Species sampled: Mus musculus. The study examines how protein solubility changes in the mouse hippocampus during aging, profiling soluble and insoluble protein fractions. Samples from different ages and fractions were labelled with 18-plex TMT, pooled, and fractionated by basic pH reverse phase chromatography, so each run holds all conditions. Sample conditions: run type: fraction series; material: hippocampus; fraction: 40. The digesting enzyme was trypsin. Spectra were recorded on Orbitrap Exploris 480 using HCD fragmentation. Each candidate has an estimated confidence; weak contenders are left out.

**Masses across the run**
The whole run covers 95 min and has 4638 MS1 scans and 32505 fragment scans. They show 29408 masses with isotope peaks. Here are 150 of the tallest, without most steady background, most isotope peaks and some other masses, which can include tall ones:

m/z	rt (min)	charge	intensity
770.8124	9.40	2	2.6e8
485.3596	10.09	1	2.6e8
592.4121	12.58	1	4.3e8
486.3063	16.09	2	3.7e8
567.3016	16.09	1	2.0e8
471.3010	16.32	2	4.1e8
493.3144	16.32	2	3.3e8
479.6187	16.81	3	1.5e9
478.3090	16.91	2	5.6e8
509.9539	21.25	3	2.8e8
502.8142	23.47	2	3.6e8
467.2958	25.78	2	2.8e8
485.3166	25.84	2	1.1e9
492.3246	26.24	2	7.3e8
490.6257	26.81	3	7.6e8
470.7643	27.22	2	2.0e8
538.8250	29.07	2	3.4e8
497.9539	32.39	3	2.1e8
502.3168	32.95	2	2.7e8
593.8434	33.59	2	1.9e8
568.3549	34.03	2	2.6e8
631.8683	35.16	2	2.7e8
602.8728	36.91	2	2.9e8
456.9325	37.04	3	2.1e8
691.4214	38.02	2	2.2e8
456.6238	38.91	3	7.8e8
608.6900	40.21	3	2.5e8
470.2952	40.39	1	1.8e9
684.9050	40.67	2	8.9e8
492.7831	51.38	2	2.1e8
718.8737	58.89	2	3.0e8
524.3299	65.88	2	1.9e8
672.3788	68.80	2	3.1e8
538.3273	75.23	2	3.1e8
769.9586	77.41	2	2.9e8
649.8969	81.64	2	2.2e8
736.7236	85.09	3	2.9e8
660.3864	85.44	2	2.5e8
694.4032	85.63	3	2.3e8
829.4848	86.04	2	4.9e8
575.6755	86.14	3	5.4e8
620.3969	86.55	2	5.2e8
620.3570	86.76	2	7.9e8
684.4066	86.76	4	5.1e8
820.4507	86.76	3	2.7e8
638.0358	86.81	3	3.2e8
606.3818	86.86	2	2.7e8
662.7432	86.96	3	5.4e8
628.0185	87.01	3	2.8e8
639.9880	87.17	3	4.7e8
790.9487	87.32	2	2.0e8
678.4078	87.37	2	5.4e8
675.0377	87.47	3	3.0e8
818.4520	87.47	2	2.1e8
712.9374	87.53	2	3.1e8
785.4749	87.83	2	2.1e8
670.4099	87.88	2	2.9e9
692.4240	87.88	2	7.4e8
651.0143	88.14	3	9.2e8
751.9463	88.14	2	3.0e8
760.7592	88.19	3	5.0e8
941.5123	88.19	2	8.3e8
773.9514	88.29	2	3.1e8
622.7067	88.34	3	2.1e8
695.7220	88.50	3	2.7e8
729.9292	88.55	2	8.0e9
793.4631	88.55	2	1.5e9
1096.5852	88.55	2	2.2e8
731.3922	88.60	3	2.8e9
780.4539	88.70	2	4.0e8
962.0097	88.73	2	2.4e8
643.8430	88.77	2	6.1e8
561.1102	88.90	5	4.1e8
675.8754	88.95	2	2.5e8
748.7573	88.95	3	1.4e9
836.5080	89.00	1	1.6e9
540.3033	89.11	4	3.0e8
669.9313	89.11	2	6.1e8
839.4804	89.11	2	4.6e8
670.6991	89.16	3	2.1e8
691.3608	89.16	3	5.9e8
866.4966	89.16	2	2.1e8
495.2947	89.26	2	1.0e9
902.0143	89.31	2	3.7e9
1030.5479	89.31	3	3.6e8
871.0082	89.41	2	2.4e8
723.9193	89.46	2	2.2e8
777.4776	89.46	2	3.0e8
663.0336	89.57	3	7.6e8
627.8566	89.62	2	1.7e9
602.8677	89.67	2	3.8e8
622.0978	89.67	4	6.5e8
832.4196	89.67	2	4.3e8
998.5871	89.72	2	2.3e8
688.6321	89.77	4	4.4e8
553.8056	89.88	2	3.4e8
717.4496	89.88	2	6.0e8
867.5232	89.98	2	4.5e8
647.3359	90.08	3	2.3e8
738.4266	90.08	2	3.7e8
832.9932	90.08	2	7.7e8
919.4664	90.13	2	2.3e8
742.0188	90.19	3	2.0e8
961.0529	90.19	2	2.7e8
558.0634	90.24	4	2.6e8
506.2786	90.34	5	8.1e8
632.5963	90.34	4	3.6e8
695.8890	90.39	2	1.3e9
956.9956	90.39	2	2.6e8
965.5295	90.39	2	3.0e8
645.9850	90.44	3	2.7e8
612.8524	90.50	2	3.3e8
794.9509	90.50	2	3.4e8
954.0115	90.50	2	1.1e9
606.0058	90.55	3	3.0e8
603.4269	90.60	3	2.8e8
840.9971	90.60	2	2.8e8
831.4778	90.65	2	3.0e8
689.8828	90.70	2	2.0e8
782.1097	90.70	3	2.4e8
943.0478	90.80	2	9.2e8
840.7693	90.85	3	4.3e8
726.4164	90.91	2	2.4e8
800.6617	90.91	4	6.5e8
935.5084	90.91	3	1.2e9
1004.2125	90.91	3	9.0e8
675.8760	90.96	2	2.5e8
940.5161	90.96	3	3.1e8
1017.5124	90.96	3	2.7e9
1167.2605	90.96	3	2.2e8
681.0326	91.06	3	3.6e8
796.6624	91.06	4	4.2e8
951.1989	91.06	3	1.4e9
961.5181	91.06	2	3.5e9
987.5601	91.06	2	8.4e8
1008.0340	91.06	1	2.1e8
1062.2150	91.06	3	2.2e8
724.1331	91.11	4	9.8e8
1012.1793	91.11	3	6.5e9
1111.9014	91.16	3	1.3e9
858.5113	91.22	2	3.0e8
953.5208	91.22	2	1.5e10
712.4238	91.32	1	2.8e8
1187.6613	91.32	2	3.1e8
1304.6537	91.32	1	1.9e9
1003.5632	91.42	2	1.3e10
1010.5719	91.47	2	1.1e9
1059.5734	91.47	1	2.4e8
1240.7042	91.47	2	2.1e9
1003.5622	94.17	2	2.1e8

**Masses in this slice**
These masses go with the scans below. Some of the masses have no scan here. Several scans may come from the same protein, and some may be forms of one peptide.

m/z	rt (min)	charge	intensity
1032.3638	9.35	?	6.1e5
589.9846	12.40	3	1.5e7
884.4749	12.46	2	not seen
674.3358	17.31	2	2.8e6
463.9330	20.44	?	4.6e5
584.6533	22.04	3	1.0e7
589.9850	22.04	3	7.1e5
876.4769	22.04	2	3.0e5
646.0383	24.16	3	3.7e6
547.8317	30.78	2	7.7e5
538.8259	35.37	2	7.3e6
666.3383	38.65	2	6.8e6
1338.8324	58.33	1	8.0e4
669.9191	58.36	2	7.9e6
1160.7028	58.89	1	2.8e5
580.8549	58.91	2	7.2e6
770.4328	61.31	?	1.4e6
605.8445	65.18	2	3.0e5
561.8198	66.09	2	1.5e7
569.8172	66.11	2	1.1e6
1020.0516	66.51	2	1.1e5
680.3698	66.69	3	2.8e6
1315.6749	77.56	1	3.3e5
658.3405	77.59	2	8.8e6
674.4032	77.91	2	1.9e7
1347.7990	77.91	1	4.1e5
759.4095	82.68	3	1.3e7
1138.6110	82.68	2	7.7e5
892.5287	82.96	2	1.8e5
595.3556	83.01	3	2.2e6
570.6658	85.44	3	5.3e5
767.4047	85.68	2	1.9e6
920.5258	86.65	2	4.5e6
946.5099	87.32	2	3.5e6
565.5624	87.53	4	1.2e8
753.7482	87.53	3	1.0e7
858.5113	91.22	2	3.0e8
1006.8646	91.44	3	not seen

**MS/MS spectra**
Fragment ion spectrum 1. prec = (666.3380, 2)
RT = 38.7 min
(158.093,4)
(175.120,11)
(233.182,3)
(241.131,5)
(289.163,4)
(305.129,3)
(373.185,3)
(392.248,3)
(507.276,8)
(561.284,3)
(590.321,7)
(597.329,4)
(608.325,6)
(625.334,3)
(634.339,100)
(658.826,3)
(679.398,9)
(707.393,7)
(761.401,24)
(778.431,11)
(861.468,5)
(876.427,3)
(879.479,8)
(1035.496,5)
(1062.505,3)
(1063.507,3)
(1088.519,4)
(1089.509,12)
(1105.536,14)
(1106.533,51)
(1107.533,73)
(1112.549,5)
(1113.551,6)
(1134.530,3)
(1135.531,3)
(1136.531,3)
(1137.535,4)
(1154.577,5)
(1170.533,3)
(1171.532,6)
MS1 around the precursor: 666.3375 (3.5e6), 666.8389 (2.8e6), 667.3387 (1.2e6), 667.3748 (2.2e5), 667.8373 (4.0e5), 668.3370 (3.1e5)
Proposed peptides:
1. [TMTpro]-SDTVATMM[Oxidation]R | 90%
2. [TMTpro]-SDTVATM[Oxidation]MR | 5%
Positional isomers that this scan does not fully resolve.
Annotation, taking the likeliest candidate:
y1-NH3	158.09
y1	175.12
y2-NH3	305.13
b1	392.25
b2	507.28
y5-CH4SO	561.28
b3	608.33
prec-CH4SO++	634.34
a4	679.40
b4	707.39
y7-CH4SO	761.40
b5	778.43
b6-H2O	861.47
y8-CH4SO	876.43
b6	879.48

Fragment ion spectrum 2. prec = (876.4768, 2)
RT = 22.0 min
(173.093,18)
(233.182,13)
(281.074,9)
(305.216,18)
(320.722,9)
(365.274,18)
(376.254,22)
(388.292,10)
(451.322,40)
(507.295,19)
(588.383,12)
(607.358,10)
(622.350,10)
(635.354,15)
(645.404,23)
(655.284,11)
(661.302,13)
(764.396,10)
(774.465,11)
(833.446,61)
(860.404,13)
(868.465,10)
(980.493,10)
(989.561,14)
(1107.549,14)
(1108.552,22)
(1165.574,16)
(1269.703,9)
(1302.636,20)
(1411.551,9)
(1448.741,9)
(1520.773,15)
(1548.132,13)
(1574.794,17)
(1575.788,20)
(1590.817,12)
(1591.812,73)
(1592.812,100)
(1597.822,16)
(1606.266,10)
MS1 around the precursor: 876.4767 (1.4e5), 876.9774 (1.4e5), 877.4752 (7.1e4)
Proposed peptides:
1. [TMTpro]-AMQESQQGHK[TMTpro] | 99%
Annotation:
cleaved tag	305.22
b1	376.25
y1	451.32
b2	507.30
y2	588.38
a3	607.36
b3	635.35
y3	645.40
b4	764.40
b7	1107.55

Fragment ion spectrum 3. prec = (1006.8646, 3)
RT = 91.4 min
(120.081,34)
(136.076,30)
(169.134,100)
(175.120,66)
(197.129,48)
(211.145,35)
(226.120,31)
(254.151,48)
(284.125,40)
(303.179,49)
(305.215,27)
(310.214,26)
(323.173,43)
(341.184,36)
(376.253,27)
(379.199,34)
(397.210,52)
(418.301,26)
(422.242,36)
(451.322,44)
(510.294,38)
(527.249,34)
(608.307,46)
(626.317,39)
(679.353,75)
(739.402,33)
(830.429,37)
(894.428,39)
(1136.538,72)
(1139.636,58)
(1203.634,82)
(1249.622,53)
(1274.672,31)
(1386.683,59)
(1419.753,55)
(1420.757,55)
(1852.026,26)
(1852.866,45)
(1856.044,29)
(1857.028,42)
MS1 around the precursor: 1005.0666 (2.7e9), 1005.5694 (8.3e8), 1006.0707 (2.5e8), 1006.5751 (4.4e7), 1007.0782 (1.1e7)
Proposed peptides:
1. [TMTpro]-DRTSYTLTDLEPGAEYIISITAER | 60%
2. none of these | 40%
Annotation:
imm. Y	136.08
y1	175.12
cleaved tag	305.22
b9++	679.35
y13	1419.75
y13 M+1	1420.76

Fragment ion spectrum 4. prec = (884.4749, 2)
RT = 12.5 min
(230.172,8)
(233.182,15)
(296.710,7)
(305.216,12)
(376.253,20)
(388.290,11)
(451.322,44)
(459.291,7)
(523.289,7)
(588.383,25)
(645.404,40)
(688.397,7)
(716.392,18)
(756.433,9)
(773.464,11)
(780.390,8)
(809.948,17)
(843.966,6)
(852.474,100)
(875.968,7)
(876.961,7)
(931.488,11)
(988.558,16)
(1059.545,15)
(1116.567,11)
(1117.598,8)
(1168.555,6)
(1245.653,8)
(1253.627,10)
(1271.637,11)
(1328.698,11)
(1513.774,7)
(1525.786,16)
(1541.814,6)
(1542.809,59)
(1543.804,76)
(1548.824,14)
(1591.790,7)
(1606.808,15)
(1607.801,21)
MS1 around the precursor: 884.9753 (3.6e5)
Against scan 2, the neutral mass is about 16.00 Da heavier. Recurring here: that scan's b1, y1, y2 and y3. Shifted by that mass: scan 2's b2 to 523.29, b4 to 780.39.
Proposed peptides:
1. [TMTpro]-AM[Oxidation]QESQQGHK[TMTpro] | 99%
Annotation:
cleaved tag	305.22
b1	376.25
y1	451.32
b2-CH4SO	459.29
b2	523.29
y2	588.38
y3	645.40
b4-CH4SO	716.39
y4-NH3	756.43
y4	773.46
b4	780.39
prec-CH4SO++	852.47
prec-NH3++	875.97
b6-CH4SO	931.49
y6	988.56
b7-CH4SO	1059.55
b8-CH4SO	1116.57
y7	1117.60
y8	1245.65
b9-CH4SO	1253.63
y9-CH4SO	1328.70

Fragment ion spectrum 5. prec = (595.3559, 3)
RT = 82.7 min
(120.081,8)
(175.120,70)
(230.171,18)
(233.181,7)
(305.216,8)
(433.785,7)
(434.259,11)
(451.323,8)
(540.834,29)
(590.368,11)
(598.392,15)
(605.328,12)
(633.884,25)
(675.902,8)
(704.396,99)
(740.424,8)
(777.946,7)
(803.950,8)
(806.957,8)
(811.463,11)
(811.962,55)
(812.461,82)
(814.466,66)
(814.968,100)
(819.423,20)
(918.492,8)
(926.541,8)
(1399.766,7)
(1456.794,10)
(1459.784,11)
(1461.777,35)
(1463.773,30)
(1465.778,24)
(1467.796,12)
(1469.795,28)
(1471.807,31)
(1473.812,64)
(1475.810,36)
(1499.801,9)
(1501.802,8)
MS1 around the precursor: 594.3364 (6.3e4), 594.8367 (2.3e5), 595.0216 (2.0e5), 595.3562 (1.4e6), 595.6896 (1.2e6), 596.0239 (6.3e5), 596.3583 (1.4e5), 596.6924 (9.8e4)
Proposed peptides:
1. [TMTpro]-EK[TMTpro]VDVSLTER | 99%
Annotation:
y1	175.12
cleaved tag	305.22
b2++	433.79
b1	434.26
b4++	540.83
b5++	590.37
y5	605.33
b6++	633.88
y9++	675.90
y6	704.40
y7	819.42
y8	918.49

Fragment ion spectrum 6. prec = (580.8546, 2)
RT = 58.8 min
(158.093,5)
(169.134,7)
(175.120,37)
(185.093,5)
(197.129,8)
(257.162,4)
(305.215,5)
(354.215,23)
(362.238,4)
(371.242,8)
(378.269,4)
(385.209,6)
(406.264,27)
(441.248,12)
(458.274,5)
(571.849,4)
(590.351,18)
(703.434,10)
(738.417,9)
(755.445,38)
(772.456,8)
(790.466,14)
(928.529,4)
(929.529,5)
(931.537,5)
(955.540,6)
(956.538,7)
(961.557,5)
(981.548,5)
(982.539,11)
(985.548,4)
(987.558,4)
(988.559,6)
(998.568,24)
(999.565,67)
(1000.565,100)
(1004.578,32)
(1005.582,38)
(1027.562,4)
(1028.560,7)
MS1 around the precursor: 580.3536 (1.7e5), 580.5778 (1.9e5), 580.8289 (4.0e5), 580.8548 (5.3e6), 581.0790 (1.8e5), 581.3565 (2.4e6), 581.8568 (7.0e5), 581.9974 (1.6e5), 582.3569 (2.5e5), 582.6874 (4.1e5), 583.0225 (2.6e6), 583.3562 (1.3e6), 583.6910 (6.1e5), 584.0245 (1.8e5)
Proposed peptides:
1. [TMTpro]-TPSISPVR | 98%
Annotation:
y1-NH3	158.09
y1	175.12
y2-NH3	257.16
cleaved tag	305.22
y3-NH3	354.22
y3	371.24
a1	378.27
int. PSIS	385.21
b1	406.26
y4-NH3	441.25
y4	458.27
prec-H2O++	571.85
b3	590.35
b4	703.43
y7-NH3	738.42
y7	755.45
b5-H2O	772.46
b5	790.47

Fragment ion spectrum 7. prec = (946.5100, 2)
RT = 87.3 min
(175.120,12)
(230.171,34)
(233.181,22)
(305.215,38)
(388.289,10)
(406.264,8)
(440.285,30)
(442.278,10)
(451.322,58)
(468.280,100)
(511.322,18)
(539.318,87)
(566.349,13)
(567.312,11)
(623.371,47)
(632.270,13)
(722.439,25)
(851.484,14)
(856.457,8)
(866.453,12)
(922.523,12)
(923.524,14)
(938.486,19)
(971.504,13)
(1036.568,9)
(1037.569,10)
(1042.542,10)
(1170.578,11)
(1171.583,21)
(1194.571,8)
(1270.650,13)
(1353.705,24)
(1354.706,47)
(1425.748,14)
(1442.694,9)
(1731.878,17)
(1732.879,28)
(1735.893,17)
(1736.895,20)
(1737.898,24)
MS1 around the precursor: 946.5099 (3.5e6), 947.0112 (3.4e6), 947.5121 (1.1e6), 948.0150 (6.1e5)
Proposed peptides:
1. [TMTpro]-YAPGYNAEVGDK[TMTpro] | 99%
Annotation:
cleaved tag	305.22
a1	440.29
y1	451.32
b1	468.28
a2	511.32
b2	539.32
y2	566.35
y3	623.37
int. PGYNAE	632.27
y4	722.44
y5	851.48
b5	856.46
y6	922.52
y7	1036.57
y7 M+1	1037.57
b8	1170.58
y10	1353.71

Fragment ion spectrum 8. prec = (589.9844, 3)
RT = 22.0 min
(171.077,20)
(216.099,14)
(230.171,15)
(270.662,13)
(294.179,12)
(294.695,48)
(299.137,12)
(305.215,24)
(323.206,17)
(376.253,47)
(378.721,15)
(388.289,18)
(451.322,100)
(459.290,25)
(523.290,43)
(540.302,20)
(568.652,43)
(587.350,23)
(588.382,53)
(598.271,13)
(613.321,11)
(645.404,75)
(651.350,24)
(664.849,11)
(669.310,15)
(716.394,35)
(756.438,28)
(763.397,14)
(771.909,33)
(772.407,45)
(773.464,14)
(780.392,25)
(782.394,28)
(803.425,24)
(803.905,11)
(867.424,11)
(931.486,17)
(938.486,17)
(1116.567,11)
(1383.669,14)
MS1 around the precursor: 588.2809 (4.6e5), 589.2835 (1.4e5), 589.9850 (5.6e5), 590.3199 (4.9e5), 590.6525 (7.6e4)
Same neutral mass as scan 4, in a different charge state, but 10 min later. The peaks in common include that scan's b1, b2, b4, y1, y2, y3 and y4.
Proposed peptides:
1. [TMTpro]-AM[Oxidation]QESQQGHK[TMTpro] | 99%
Annotation:
int. SQ	216.10
y2++	294.70
cleaved tag	305.22
y3++	323.21
b1	376.25
y4-NH3++	378.72
y1	451.32
b2-CH4SO	459.29
b2	523.29
prec-CH4SO+++	568.65
b3-CH4SO	587.35
y2	588.38
y3	645.40
b3	651.35
b4-CH4SO	716.39
y4-NH3	756.44
y4	773.46
b4	780.39
b5-CH4SO	803.43
b5	867.42
b6-CH4SO	931.49
b8-CH4SO	1116.57

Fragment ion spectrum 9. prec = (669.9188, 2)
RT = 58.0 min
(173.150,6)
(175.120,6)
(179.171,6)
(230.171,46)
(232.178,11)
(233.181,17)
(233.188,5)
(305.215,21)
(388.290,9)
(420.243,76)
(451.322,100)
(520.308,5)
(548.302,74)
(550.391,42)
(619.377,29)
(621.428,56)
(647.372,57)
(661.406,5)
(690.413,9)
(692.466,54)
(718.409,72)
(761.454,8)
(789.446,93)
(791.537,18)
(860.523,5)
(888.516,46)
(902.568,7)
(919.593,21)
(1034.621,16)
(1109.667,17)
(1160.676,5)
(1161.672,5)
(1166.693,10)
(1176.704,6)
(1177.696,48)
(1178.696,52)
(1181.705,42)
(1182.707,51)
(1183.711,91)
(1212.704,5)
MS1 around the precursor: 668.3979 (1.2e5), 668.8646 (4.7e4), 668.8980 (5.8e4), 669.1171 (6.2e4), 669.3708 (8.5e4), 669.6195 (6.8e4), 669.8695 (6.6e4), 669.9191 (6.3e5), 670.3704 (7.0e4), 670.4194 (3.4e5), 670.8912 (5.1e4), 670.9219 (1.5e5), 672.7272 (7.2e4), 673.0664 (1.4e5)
Proposed peptides:
1. [TMTpro]-DQVAAVK[TMTpro] | 99%
Annotation:
cleaved tag	305.22
b1	420.24
y1	451.32
a2	520.31
b2	548.30
y2	550.39
a3	619.38
y3	621.43
b3	647.37
prec-NH3++	661.41
a4	690.41
y4	692.47
b4	718.41
a5	761.45
b5	789.45
y5	791.54
a6	860.52
b6	888.52
y6-NH3	902.57
y6	919.59

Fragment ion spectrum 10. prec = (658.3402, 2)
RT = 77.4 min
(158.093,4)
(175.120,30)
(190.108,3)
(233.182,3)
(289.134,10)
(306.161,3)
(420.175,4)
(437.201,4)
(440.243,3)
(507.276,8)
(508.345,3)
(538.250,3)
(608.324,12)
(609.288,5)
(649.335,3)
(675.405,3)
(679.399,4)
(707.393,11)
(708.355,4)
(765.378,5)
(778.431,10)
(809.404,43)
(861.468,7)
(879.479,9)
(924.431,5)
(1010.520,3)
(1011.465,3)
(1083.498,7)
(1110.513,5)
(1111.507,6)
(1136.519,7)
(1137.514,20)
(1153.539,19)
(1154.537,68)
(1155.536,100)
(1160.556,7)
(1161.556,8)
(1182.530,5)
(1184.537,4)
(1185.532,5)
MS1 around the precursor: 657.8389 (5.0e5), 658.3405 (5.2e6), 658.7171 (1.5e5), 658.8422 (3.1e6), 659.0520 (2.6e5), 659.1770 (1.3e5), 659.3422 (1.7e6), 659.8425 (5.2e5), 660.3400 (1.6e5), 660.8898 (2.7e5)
Against scan 1, this peptide measures about 16.00 Da lighter. The peaks in common include scan 1's b2, b3, b4, b5, b6 and y1.
Proposed peptides:
1. [TMTpro]-SDTVATMMR | 99%
Annotation:
y1-NH3	158.09
y1	175.12
y2-NH3	289.13
y2	306.16
y3-NH3	420.18
y3	437.20
b2	507.28
y4	538.25
b3	608.32
y5	609.29
prec-H2O++	649.34
a4	679.40
b4	707.39
y6	708.36
b5	778.43
y7	809.40
b6-H2O	861.47
b6	879.48
y8	924.43
b7	1010.52

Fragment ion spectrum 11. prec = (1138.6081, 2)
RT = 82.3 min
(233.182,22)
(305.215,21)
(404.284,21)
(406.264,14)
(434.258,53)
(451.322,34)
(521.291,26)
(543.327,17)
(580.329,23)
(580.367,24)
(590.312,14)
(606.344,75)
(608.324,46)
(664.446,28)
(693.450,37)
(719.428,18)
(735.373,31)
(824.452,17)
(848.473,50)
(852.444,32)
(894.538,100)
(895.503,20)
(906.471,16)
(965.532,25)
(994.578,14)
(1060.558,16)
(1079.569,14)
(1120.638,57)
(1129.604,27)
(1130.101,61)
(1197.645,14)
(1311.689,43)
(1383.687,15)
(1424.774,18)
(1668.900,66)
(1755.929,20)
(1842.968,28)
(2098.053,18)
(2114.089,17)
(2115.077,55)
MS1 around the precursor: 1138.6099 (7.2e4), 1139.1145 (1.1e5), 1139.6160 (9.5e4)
Proposed peptides:
1. [TMTpro]-ESSPFINSTDTEK[TMTpro]GR | 99%
Annotation:
cleaved tag	305.22
a1	406.26
b1	434.26
b2	521.29
a3	580.33
b3-H2O	590.31
b3	608.32
y3	664.45
a5	824.45
b5	852.44
y5	894.54
b6	965.53
b7	1079.57
prec-H2O++	1129.60
prec-NH3++	1130.10
y8	1197.65
y9	1311.69
y10	1424.77
y12	1668.90
y13	1755.93
y14	1842.97

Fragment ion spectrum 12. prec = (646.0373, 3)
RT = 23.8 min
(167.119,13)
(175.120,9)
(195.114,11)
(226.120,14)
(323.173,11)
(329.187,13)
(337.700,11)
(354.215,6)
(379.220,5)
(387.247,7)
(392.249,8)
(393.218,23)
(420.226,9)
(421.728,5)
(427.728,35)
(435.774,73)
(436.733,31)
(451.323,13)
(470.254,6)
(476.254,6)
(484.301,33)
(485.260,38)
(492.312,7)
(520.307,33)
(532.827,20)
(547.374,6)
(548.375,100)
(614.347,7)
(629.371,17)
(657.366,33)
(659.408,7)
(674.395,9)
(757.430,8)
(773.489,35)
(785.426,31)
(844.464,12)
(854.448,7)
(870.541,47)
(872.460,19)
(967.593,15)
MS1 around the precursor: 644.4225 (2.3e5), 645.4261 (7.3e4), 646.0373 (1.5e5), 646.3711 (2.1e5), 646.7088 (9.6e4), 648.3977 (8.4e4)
Proposed peptides:
1. [TMTpro]-SQHQSPPPPQPK[TMTpro] | 99%
Annotation:
int. PP-CO	167.12
int. PP	195.11
int. PQ	226.12
int. PPQ	323.17
b3++	329.19
y4++	387.25
b1	392.25
b4++	393.22
int. PPPQ	420.23
b5-H2O++	427.73
y5++	435.77
b5++	436.73
y1	451.32
b6-H2O++	476.25
y6++	484.30
b6++	485.26
a2	492.31
b2	520.31
y7++	532.83
y2	548.38
a3	629.37
b3	657.37
y3-NH3	659.41
a4	757.43
y4	773.49
b4	785.43
a5	844.46
b5-H2O	854.45
y5	870.54
b5	872.46
y6	967.59

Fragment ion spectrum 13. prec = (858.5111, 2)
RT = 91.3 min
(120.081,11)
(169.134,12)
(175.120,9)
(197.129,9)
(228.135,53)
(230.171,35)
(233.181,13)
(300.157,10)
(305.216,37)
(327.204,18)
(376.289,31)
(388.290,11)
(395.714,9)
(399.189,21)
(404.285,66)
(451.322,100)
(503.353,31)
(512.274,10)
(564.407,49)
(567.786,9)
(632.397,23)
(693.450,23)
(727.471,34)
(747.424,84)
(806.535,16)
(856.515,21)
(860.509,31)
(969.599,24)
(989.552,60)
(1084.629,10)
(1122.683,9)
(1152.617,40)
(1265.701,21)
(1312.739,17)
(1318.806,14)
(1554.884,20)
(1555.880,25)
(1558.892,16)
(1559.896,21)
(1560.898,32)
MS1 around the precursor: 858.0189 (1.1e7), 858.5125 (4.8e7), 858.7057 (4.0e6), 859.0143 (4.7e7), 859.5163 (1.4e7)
Proposed peptides:
1. [TMTpro]-VVEDIEYLK[TMTpro] | 99%
Annotation:
cleaved tag	305.22
a1	376.29
b1	404.29
y1	451.32
b2	503.35
y2	564.41
b3	632.40
y3	727.47
b4	747.42
y4	856.52
b5	860.51
y5	969.60
b6	989.55
y6	1084.63
b7	1152.62
b8	1265.70
y8	1312.74

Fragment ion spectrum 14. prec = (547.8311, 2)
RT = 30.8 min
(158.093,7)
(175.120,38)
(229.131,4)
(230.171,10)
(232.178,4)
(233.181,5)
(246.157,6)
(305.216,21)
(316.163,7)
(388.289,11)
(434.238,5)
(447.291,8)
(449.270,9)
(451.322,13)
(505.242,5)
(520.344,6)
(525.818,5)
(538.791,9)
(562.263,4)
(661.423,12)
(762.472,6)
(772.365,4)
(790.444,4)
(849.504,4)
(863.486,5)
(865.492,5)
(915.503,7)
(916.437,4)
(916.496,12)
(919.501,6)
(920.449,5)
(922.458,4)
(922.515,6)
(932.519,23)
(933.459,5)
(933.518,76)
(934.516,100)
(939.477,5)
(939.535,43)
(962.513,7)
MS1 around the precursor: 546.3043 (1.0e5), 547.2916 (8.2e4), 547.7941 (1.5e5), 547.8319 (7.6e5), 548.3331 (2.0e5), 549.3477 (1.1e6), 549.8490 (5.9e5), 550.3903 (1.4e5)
Proposed peptides:
1. [TMTpro]-GSVITSAR | 98%
Annotation:
y1-NH3	158.09
y1	175.12
y2-NH3	229.13
y2	246.16
cleaved tag	305.22
y3-NH3	316.16
y4	434.24
b2	449.27
a3	520.34
b4	661.42
b5	762.47
b6	849.50

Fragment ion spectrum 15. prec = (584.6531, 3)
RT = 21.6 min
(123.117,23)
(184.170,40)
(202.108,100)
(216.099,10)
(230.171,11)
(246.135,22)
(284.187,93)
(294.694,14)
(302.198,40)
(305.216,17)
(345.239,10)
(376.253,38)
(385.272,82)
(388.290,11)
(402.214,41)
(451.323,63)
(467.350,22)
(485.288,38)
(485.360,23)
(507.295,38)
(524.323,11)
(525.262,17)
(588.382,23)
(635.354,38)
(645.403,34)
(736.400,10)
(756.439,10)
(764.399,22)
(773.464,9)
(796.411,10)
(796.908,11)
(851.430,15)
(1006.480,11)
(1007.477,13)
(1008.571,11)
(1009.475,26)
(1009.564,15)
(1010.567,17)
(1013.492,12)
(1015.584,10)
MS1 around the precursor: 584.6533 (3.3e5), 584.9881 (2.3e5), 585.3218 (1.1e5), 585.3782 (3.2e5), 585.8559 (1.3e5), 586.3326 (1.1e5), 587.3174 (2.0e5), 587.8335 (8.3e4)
The same neutral mass as scan 2, in a different charge state and at about the same time. The peaks in common include that scan's b1, b2, b3, b4, y1, y2 and y3.
Proposed peptides:
1. [TMTpro]-AMQESQQGHK[TMTpro] | 99%
Annotation:
y2++	294.69
cleaved tag	305.22
b1	376.25
y1	451.32
b2	507.30
y2	588.38
b3	635.35
y3	645.40
a4	736.40
y4-NH3	756.44
b4	764.40
y4	773.46
b5	851.43

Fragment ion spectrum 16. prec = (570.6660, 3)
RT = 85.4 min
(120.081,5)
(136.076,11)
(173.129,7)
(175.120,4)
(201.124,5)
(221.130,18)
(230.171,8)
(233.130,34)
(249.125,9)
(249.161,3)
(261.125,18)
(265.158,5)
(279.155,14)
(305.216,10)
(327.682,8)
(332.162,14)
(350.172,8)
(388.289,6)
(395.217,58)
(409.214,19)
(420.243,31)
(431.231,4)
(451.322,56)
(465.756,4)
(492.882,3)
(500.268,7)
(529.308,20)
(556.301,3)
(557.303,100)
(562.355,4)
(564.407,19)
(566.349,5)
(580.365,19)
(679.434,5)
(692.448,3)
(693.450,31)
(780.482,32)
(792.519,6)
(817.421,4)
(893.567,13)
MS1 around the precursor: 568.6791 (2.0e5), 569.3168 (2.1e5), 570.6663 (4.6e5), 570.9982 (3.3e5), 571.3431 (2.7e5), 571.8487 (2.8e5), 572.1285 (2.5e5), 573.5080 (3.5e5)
Proposed peptides:
1. [TMTpro]-DHPYISEIK[TMTpro] | 99%
Annotation:
imm. Y	136.08
int. IS-CO	173.13
int. IS	201.12
int. PY-CO	233.13
int. PY	261.13
b2++	279.16
cleaved tag	305.22
b3++	327.68
b4++	409.21
b1	420.24
y1	451.32
b5++	465.76
b6-H2O++	500.27
a2	529.31
b2	557.30
y2	564.41
y3	693.45
y4	780.48
b4	817.42
y5	893.57

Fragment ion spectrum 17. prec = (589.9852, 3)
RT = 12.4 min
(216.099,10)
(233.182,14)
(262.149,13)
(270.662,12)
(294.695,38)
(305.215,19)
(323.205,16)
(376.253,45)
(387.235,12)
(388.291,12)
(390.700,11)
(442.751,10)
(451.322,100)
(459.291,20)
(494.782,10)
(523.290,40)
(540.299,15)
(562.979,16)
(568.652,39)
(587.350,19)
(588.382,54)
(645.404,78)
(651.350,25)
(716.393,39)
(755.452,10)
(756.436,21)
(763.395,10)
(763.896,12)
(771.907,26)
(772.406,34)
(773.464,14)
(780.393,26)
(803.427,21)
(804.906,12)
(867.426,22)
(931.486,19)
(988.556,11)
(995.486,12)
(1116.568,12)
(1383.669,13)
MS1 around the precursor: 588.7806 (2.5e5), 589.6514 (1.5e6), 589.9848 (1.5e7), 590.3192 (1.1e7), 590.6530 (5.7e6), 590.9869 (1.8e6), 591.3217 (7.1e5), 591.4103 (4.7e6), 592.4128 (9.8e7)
Same neutral mass as scan 4, at another charge and at about the same time. Recurring here: scan 4's b1, b2, b4, y1, y2, y3, y4 and y6.
Proposed peptides:
1. [TMTpro]-AM[Oxidation]QESQQGHK[TMTpro] | 99%
Annotation:
int. SQ	216.10
y2++	294.70
cleaved tag	305.22
y3++	323.21
b1	376.25
y4++	387.24
y5-NH3++	442.75
y1	451.32
b2-CH4SO	459.29
y6++	494.78
b2	523.29
prec-CH4SO+++	568.65
b3-CH4SO	587.35
y2	588.38
y3	645.40
b3	651.35
b4-CH4SO	716.39
y4-H2O	755.45
y4-NH3	756.44
y4	773.46
b4	780.39
b5-CH4SO	803.43
b5	867.43
b6-CH4SO	931.49
y6	988.56
b6	995.49
b8-CH4SO	1116.57

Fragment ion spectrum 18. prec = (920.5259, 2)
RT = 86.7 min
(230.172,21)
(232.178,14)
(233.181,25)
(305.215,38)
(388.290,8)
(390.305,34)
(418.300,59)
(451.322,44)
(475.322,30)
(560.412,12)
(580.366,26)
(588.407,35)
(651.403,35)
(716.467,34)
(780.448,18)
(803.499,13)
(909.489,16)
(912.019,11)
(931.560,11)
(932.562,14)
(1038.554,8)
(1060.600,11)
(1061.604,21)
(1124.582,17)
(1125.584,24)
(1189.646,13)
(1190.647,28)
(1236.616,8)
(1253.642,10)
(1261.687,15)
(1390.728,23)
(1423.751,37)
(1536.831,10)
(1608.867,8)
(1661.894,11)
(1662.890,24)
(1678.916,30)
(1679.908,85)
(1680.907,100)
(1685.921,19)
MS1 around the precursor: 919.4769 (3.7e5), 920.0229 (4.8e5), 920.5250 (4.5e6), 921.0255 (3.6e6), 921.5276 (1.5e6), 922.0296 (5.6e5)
Proposed peptides:
1. [TMTpro]-IGLQSQEEAEK[TMTpro] | 99%
Annotation:
cleaved tag	305.22
a1	390.31
b1	418.30
y1	451.32
b2	475.32
a3	560.41
y2	580.37
b3	588.41
y3	651.40
b4	716.47
y4	780.45
b5	803.50
y5	909.49
prec-NH3++	912.02
b6	931.56
b7	1060.60
y7	1124.58
b8	1189.65

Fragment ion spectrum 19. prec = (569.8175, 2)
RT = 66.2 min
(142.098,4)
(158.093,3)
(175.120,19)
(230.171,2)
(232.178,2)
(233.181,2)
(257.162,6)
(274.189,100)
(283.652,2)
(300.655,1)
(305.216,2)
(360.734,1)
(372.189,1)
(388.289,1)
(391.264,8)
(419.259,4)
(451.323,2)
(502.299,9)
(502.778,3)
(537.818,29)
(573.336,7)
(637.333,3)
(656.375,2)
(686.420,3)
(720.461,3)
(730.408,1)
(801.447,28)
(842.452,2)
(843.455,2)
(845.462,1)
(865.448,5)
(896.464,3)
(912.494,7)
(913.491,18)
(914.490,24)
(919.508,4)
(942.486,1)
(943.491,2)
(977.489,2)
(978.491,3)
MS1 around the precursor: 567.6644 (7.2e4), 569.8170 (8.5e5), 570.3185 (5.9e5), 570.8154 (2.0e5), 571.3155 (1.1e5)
Proposed peptides:
1. [TMTpro]-NM[Oxidation]ALDVR | 99%
Annotation:
y1-NH3	158.09
y1	175.12
y2-NH3	257.16
y2	274.19
cleaved tag	305.22
y3-NH3	372.19
a1	391.26
b1	419.26
y4	502.30
prec-CH4SO++	537.82
y5	573.34
b3	637.33
y6-CH4SO	656.38
b4-CH4SO	686.42
b5-CH4SO	801.45
b5	865.45

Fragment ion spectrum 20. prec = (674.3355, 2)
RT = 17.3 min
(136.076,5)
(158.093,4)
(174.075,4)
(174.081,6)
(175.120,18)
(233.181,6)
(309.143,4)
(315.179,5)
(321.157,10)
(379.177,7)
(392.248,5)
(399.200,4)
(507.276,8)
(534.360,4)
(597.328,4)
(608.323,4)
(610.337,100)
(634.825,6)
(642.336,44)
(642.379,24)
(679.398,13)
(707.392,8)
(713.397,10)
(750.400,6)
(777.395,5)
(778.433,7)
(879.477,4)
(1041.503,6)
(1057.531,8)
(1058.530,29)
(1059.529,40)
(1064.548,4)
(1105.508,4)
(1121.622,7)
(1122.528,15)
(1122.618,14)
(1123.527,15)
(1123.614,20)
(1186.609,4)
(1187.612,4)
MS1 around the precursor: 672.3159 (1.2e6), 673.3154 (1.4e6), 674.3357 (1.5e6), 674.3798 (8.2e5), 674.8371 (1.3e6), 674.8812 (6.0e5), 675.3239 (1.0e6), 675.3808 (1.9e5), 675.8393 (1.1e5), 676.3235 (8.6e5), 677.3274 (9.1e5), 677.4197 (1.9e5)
Compared with scan 1, the neutral mass is about 16.00 Da heavier. Recurring here: scan 1's b1, b2, b3, b4, b5, b6 and y1.
Proposed peptides:
1. [TMTpro]-SDTVATM[Oxidation]M[Oxidation]R | 90%
Annotation:
y1-NH3	158.09
y1	175.12
b1	392.25
b2	507.28
b3	608.32
prec-CH4SO++	642.34
a4	679.40
b4	707.39
y7-CH4SO	777.40
b5	778.43
b6	879.48

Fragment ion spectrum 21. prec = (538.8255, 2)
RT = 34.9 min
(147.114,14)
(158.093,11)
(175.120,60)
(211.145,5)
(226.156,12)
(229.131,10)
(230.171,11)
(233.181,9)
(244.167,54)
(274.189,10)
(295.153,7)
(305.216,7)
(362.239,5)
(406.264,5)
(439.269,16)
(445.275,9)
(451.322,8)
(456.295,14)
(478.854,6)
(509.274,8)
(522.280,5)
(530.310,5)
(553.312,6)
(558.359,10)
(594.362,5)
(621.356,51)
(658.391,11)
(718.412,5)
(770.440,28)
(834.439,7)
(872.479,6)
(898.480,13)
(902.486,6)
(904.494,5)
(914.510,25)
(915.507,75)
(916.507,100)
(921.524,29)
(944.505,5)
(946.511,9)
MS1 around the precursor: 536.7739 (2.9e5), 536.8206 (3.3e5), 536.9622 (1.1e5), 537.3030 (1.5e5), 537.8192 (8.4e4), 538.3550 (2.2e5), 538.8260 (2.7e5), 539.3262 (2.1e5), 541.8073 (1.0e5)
Proposed peptides:
1. [TMTpro]-TTNPLAR | 90%
Annotation:
y1-NH3	158.09
y1	175.12
y2-NH3	229.13
cleaved tag	305.22
b1	406.26
y4-NH3	439.27
y4	456.30
prec-NH3++	530.31
y5-NH3	553.31
b3	621.36
b4	718.41

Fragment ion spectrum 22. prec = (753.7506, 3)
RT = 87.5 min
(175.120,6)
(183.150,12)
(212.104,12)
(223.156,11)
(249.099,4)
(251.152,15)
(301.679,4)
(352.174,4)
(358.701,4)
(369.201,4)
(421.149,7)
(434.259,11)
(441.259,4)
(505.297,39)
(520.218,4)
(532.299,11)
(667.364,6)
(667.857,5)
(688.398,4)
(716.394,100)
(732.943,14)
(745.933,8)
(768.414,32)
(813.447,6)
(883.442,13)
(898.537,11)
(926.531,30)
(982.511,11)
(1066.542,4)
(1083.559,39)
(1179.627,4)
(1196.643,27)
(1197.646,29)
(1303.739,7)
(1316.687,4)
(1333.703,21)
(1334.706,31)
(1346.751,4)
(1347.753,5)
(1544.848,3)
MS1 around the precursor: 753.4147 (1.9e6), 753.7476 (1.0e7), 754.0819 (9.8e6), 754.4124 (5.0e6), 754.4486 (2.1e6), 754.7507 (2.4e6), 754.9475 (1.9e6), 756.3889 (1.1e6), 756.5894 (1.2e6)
Proposed peptides:
1. [TMTpro]-EAPNPIHLTVDTGLQHGR | 99%
Annotation:
y1	175.12
int. PN	212.10
int. IH-CO	223.16
int. IH	251.15
y3-NH3	352.17
y3	369.20
b1	434.26
b2	505.30
b7++	532.30
y6	667.36
a4	688.40
b4	716.39
y7	768.41
b5	813.45
y8	883.44
a6	898.54
b6	926.53
y9	982.51
y10-NH3	1066.54
y10	1083.56
y11-NH3	1179.63
y11	1196.64
y11 M+1	1197.65
y12-NH3	1316.69
y12	1333.70
y12 M+1	1334.71

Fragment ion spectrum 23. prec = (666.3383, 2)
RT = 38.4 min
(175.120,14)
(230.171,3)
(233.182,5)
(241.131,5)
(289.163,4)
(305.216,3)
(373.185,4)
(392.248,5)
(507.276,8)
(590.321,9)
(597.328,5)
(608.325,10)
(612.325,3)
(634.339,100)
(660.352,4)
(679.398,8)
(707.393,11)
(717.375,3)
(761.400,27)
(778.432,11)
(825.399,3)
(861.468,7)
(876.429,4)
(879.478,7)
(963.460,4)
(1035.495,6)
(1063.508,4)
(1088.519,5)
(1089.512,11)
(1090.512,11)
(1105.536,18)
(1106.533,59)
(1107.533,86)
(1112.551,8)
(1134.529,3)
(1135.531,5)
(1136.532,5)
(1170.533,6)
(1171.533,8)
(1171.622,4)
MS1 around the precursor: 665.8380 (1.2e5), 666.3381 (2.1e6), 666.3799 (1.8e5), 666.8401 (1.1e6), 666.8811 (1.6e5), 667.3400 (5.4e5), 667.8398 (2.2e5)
The same precursor as scan 1 and at about the same time. Shared peaks include scan 1's b1, b2, b3, b4, b5, b6 and y1.
Proposed peptides:
1. [TMTpro]-SDTVATMM[Oxidation]R | 50%
2. [TMTpro]-SDTVATM[Oxidation]MR | 50%
Positional isomers that this scan does not fully resolve.
Annotation, taking the likeliest candidate:
y1	175.12
cleaved tag	305.22
b1	392.25
b2	507.28
b3	608.33
prec-CH4SO++	634.34
y6-CH4SO	660.35
a4	679.40
b4	707.39
y7-CH4SO	761.40
b5	778.43
y7	825.40
b6-H2O	861.47
y8-CH4SO	876.43
b6	879.48

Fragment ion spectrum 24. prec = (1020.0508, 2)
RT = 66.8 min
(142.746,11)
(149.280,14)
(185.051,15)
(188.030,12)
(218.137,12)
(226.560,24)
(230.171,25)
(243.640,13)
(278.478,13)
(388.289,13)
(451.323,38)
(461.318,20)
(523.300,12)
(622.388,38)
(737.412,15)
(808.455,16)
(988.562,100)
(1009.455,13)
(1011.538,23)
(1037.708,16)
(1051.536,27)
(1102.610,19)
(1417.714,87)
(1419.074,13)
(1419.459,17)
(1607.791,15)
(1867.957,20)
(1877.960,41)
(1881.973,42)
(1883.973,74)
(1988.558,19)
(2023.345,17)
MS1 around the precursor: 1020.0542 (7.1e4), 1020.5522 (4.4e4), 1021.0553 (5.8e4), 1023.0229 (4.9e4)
Proposed peptides:
1. [TMTpro]-RPAMLDNEADGNK[TMTpro] | 99%
Annotation:
y1	451.32
b1	461.32
y3	622.39
y4	737.41
y5	808.46
b6	988.56
prec-NH3++	1011.54
y7	1051.54
b7	1102.61
b10	1417.71

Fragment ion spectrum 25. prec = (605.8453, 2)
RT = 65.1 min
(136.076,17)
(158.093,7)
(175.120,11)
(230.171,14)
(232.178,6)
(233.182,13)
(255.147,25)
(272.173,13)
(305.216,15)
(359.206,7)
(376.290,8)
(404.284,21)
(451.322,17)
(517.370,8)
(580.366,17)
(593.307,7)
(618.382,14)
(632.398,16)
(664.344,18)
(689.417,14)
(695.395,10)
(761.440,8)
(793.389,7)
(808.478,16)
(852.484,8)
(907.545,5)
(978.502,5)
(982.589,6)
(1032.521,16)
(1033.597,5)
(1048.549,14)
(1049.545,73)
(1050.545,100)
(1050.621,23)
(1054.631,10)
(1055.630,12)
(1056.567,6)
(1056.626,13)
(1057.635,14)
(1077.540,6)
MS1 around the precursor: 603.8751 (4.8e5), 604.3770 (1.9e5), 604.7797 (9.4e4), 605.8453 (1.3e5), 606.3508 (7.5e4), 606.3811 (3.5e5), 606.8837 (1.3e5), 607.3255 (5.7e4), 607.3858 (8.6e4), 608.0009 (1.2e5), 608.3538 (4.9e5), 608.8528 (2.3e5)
Proposed peptides:
1. [TMTpro]-LEAAYSPR | 99%
Annotation:
imm. Y	136.08
y1-NH3	158.09
y1	175.12
y2-NH3	255.15
y2	272.17
cleaved tag	305.22
y3	359.21
y5	593.31
b3	618.38
y6	664.34
b4	689.42
y7	793.39
b5	852.48

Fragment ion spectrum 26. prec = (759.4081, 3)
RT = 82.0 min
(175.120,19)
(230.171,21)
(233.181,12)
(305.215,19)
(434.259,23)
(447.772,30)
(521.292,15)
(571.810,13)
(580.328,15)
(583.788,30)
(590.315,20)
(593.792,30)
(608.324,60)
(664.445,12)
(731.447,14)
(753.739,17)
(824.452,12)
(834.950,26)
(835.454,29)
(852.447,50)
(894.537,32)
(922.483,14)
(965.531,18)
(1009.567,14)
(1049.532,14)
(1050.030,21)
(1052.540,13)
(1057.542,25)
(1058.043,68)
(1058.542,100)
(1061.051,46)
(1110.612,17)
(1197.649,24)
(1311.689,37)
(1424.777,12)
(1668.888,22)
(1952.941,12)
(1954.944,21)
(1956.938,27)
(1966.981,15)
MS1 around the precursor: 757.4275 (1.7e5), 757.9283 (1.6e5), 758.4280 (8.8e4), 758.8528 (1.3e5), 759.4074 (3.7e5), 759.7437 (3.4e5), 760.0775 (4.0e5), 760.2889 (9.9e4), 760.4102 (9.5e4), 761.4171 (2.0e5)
The same neutral mass as scan 11, at another charge and at about the same time. The peaks in common include that scan's b5, b6, y3, y5, y8, y9, y10 and y12.
Proposed peptides:
1. [TMTpro]-ESSPFINSTDTEK[TMTpro]GR | 99%
Annotation:
y1	175.12
cleaved tag	305.22
b1	434.26
y5++	447.77
b2	521.29
a3	580.33
b3-H2O	590.32
b3	608.32
y3	664.45
prec-NH3+++	753.74
a5	824.45
y12++	834.95
y12++ M+1	835.45
b5	852.45
y5	894.54
b6	965.53
y6	1009.57
y7	1110.61
y8	1197.65
y9	1311.69
y10	1424.78
y12	1668.89

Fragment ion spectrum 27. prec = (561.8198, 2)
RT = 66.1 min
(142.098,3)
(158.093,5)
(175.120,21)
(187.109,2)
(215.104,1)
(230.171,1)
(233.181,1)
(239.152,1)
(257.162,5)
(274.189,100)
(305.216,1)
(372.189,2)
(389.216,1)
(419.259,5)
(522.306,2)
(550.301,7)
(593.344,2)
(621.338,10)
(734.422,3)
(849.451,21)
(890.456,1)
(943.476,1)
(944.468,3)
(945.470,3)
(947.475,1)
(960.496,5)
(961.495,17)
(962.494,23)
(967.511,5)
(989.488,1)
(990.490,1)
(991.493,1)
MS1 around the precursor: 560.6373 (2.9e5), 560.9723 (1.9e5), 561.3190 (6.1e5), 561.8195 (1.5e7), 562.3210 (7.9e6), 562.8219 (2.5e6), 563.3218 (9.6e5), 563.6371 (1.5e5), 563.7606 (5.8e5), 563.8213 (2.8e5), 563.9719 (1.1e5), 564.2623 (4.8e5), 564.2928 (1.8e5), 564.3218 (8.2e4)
Against scan 19, this peptide measures about 16.00 Da lighter. Recurring here: scan 19's b1, y1 and y2. Shifted by that mass: scan 19's b3 to 621.34, b5 to 849.45.
Proposed peptides:
1. [TMTpro]-NMALDVR | 99%
Annotation:
y1-NH3	158.09
y1	175.12
int. DV-CO	187.11
int. DV	215.10
y2-NH3	257.16
y2	274.19
cleaved tag	305.22
y3-NH3	372.19
y3	389.22
b1	419.26
a2	522.31
b2	550.30
a3	593.34
b3	621.34
b4	734.42
b5	849.45

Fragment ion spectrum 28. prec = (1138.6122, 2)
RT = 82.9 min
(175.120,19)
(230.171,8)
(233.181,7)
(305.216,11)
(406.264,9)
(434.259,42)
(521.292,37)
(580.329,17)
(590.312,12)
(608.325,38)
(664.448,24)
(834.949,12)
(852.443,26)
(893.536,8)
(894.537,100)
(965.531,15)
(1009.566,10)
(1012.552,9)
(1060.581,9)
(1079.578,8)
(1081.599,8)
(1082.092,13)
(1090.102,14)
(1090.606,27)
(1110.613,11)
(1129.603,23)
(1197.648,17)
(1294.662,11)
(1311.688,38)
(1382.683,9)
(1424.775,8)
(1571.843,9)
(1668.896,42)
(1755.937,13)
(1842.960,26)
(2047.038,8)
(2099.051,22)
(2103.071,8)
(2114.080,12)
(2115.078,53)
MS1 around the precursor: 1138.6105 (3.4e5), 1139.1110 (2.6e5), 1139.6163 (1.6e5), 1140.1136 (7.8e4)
The same neutral mass as scan 26, at another charge. Recurring here: scan 26's y5, y6, y7, y8, y9, y10, y12 and y12++.
Proposed peptides:
1. [TMTpro]-ESSPFINSTDTEK[TMTpro]GR | 99%
Annotation:
y1	175.12
cleaved tag	305.22
a1	406.26
b1	434.26
b2	521.29
a3	580.33
b3-H2O	590.31
b3	608.33
y3	664.45
y12++	834.95
b5	852.44
y5	894.54
b6	965.53
y6	1009.57
b7	1079.58
y7	1110.61
prec-H2O++	1129.60
y8	1197.65
y9-NH3	1294.66
y9	1311.69
b10	1382.68
y10	1424.78
y11	1571.84
y12	1668.90
y13	1755.94
y14	1842.96

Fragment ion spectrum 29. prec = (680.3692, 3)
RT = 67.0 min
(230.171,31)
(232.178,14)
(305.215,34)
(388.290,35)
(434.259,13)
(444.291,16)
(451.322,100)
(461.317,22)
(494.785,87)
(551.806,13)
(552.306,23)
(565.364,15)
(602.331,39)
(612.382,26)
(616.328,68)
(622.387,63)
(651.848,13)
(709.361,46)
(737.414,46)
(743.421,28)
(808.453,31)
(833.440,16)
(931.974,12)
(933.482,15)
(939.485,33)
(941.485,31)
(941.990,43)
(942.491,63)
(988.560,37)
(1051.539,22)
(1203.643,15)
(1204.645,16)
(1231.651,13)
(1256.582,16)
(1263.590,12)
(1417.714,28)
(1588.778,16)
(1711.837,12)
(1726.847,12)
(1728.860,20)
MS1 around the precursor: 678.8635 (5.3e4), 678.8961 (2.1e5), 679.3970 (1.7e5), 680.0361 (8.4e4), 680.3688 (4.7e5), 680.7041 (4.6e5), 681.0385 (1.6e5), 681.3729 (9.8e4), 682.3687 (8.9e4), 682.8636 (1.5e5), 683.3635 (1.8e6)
Same neutral mass as scan 24, at another charge and at about the same time. The peaks in common include scan 24's b1, b6, b10, y1, y3, y4, y5 and y7.
Proposed peptides:
1. [TMTpro]-RPAMLDNEADGNK[TMTpro] | 99%
Annotation:
cleaved tag	305.22
y1	451.32
b1	461.32
b6++	494.79
b7++	551.81
y2	565.36
b3-NH3	612.38
b8++	616.33
y3	622.39
b9++	651.85
b10++	709.36
y4	737.41
b4-NH3	743.42
y5	808.45
b6	988.56
y7	1051.54
b8	1231.65
b10	1417.71
b12	1588.78

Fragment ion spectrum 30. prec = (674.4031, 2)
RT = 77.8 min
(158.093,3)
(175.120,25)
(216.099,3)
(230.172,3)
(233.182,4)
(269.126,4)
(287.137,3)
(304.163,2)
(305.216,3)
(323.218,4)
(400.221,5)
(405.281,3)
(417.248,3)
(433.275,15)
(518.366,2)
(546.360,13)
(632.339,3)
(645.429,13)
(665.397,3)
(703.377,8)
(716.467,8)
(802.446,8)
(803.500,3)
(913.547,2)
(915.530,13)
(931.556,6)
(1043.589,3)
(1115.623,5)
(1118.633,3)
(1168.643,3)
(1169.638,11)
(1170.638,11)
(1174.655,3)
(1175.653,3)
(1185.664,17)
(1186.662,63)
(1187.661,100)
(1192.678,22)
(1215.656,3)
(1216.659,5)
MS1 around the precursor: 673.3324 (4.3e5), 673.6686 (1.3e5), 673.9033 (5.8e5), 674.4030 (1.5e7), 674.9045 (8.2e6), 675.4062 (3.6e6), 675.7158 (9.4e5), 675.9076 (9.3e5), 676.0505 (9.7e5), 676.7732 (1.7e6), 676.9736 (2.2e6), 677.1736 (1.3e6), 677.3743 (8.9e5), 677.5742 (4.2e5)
Proposed peptides:
1. [TMTpro]-QIVASQLER | 99%
Annotation:
y1-NH3	158.09
y1	175.12
y2-NH3	287.14
y2	304.16
cleaved tag	305.22
y3-NH3	400.22
a1	405.28
y3	417.25
b1	433.28
a2	518.37
b2	546.36
y5	632.34
b3	645.43
prec-H2O++	665.40
y6	703.38
b4	716.47
y7	802.45
b5	803.50
b6-H2O	913.55
y8	915.53
b6	931.56

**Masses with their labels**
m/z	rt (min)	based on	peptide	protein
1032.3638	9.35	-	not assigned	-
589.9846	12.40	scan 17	[TMTpro]-AM[Oxidation]QESQQGHK[TMTpro]	Shank2
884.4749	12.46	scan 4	[TMTpro]-AM[Oxidation]QESQQGHK[TMTpro]	Shank2
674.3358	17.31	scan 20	[TMTpro]-SDTVATM[Oxidation]M[Oxidation]R	Shank2
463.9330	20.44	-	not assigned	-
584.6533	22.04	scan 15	[TMTpro]-AMQESQQGHK[TMTpro]	Shank2
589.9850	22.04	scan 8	[TMTpro]-AM[Oxidation]QESQQGHK[TMTpro]	Shank2
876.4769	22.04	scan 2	[TMTpro]-AMQESQQGHK[TMTpro]	Shank2
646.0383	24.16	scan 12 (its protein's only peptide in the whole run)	[TMTpro]-SQHQSPPPPQPK[TMTpro]	Paip1 (rests on one peptide)
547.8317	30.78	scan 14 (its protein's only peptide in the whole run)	[TMTpro]-GSVITSAR	Zbtb16 (rests on one peptide)
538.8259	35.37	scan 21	[TMTpro]-TTNPLAR	Nhsl2
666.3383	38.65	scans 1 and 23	[TMTpro]-SDTVATMM[Oxidation]R (site uncertain)	Shank2
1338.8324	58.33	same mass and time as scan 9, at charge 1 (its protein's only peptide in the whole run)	[TMTpro]-DQVAAVK[TMTpro]	Dpp10 (rests on one peptide)
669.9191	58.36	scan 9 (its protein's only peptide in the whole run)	[TMTpro]-DQVAAVK[TMTpro]	Dpp10 (rests on one peptide)
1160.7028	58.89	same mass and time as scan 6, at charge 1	[TMTpro]-TPSISPVR	Ctnnd2
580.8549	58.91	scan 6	[TMTpro]-TPSISPVR	Ctnnd2
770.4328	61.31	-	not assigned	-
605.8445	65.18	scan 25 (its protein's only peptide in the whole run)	[TMTpro]-LEAAYSPR	Utp20 (rests on one peptide)
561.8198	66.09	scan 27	[TMTpro]-NMALDVR	Ctnnd2 (or a close relative)
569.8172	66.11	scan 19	[TMTpro]-NM[Oxidation]ALDVR	Ctnnd2 (or a close relative)
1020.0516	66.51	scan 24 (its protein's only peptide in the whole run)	[TMTpro]-RPAMLDNEADGNK[TMTpro]	Usp7 (rests on one peptide)
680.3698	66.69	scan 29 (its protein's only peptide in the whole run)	[TMTpro]-RPAMLDNEADGNK[TMTpro]	Usp7 (rests on one peptide)
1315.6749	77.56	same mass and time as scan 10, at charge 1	[TMTpro]-SDTVATMMR	Shank2
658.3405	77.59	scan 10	[TMTpro]-SDTVATMMR	Shank2
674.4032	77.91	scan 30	[TMTpro]-QIVASQLER	Ctnnd2 (or a close relative)
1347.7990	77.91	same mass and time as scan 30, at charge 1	[TMTpro]-QIVASQLER	Ctnnd2 (or a close relative)
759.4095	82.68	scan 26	[TMTpro]-ESSPFINSTDTEK[TMTpro]GR	Slc12a5
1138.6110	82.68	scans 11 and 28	[TMTpro]-ESSPFINSTDTEK[TMTpro]GR	Slc12a5
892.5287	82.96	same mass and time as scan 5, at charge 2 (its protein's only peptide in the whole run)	[TMTpro]-EK[TMTpro]VDVSLTER	Vps53 (rests on one peptide)
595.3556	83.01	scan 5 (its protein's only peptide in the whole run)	[TMTpro]-EK[TMTpro]VDVSLTER	Vps53 (rests on one peptide)
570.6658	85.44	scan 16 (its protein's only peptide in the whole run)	[TMTpro]-DHPYISEIK[TMTpro]	Smyd2 (rests on one peptide)
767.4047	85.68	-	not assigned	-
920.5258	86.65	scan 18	[TMTpro]-IGLQSQEEAEK[TMTpro]	Nhsl2
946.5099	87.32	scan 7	[TMTpro]-YAPGYNAEVGDK[TMTpro]	Ndufa10
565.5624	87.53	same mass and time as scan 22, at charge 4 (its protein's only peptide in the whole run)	[TMTpro]-EAPNPIHLTVDTGLQHGR	Eif3f (rests on one peptide)
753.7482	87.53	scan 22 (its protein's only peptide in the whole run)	[TMTpro]-EAPNPIHLTVDTGLQHGR	Eif3f (rests on one peptide)
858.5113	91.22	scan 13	[TMTpro]-VVEDIEYLK[TMTpro]	Ndufa10
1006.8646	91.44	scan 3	[TMTpro]-DRTSYTLTDLEPGAEYIISITAER (uncertain)	Tnr, if the peptide is right

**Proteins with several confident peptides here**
- Scans 1, 2, 4, 8, 10, 15, 17, 20 and 23: 2 peptides of SH3 and multiple ankyrin repeat domains protein 2 (Shank2, Q80Z38). These scans cover residues 564-572 and 851-860 of its 1476 residues.
- Scans 6, 19, 27 and 30: 3 peptides of Catenin delta-2 (Ctnnd2, O35927). These scans cover residues 74-82, 940-946 and 1078-1085 of its 1247 residues. 2 of the peptides could also come from a close relative.
- Scans 7 and 13: 2 peptides of NADH dehydrogenase [ubiquinone] 1 alpha subcomplex subunit 10, mitochondrial (Ndufa10, Q99LC3). These scans cover residues 269-277 and 339-350 of its 355 residues.
- Scans 18 and 21: 2 peptides of NHS-like protein 2 (Nhsl2, B1AXH1). These scans cover residues 979-989 and 1195-1201 of its 1219 residues.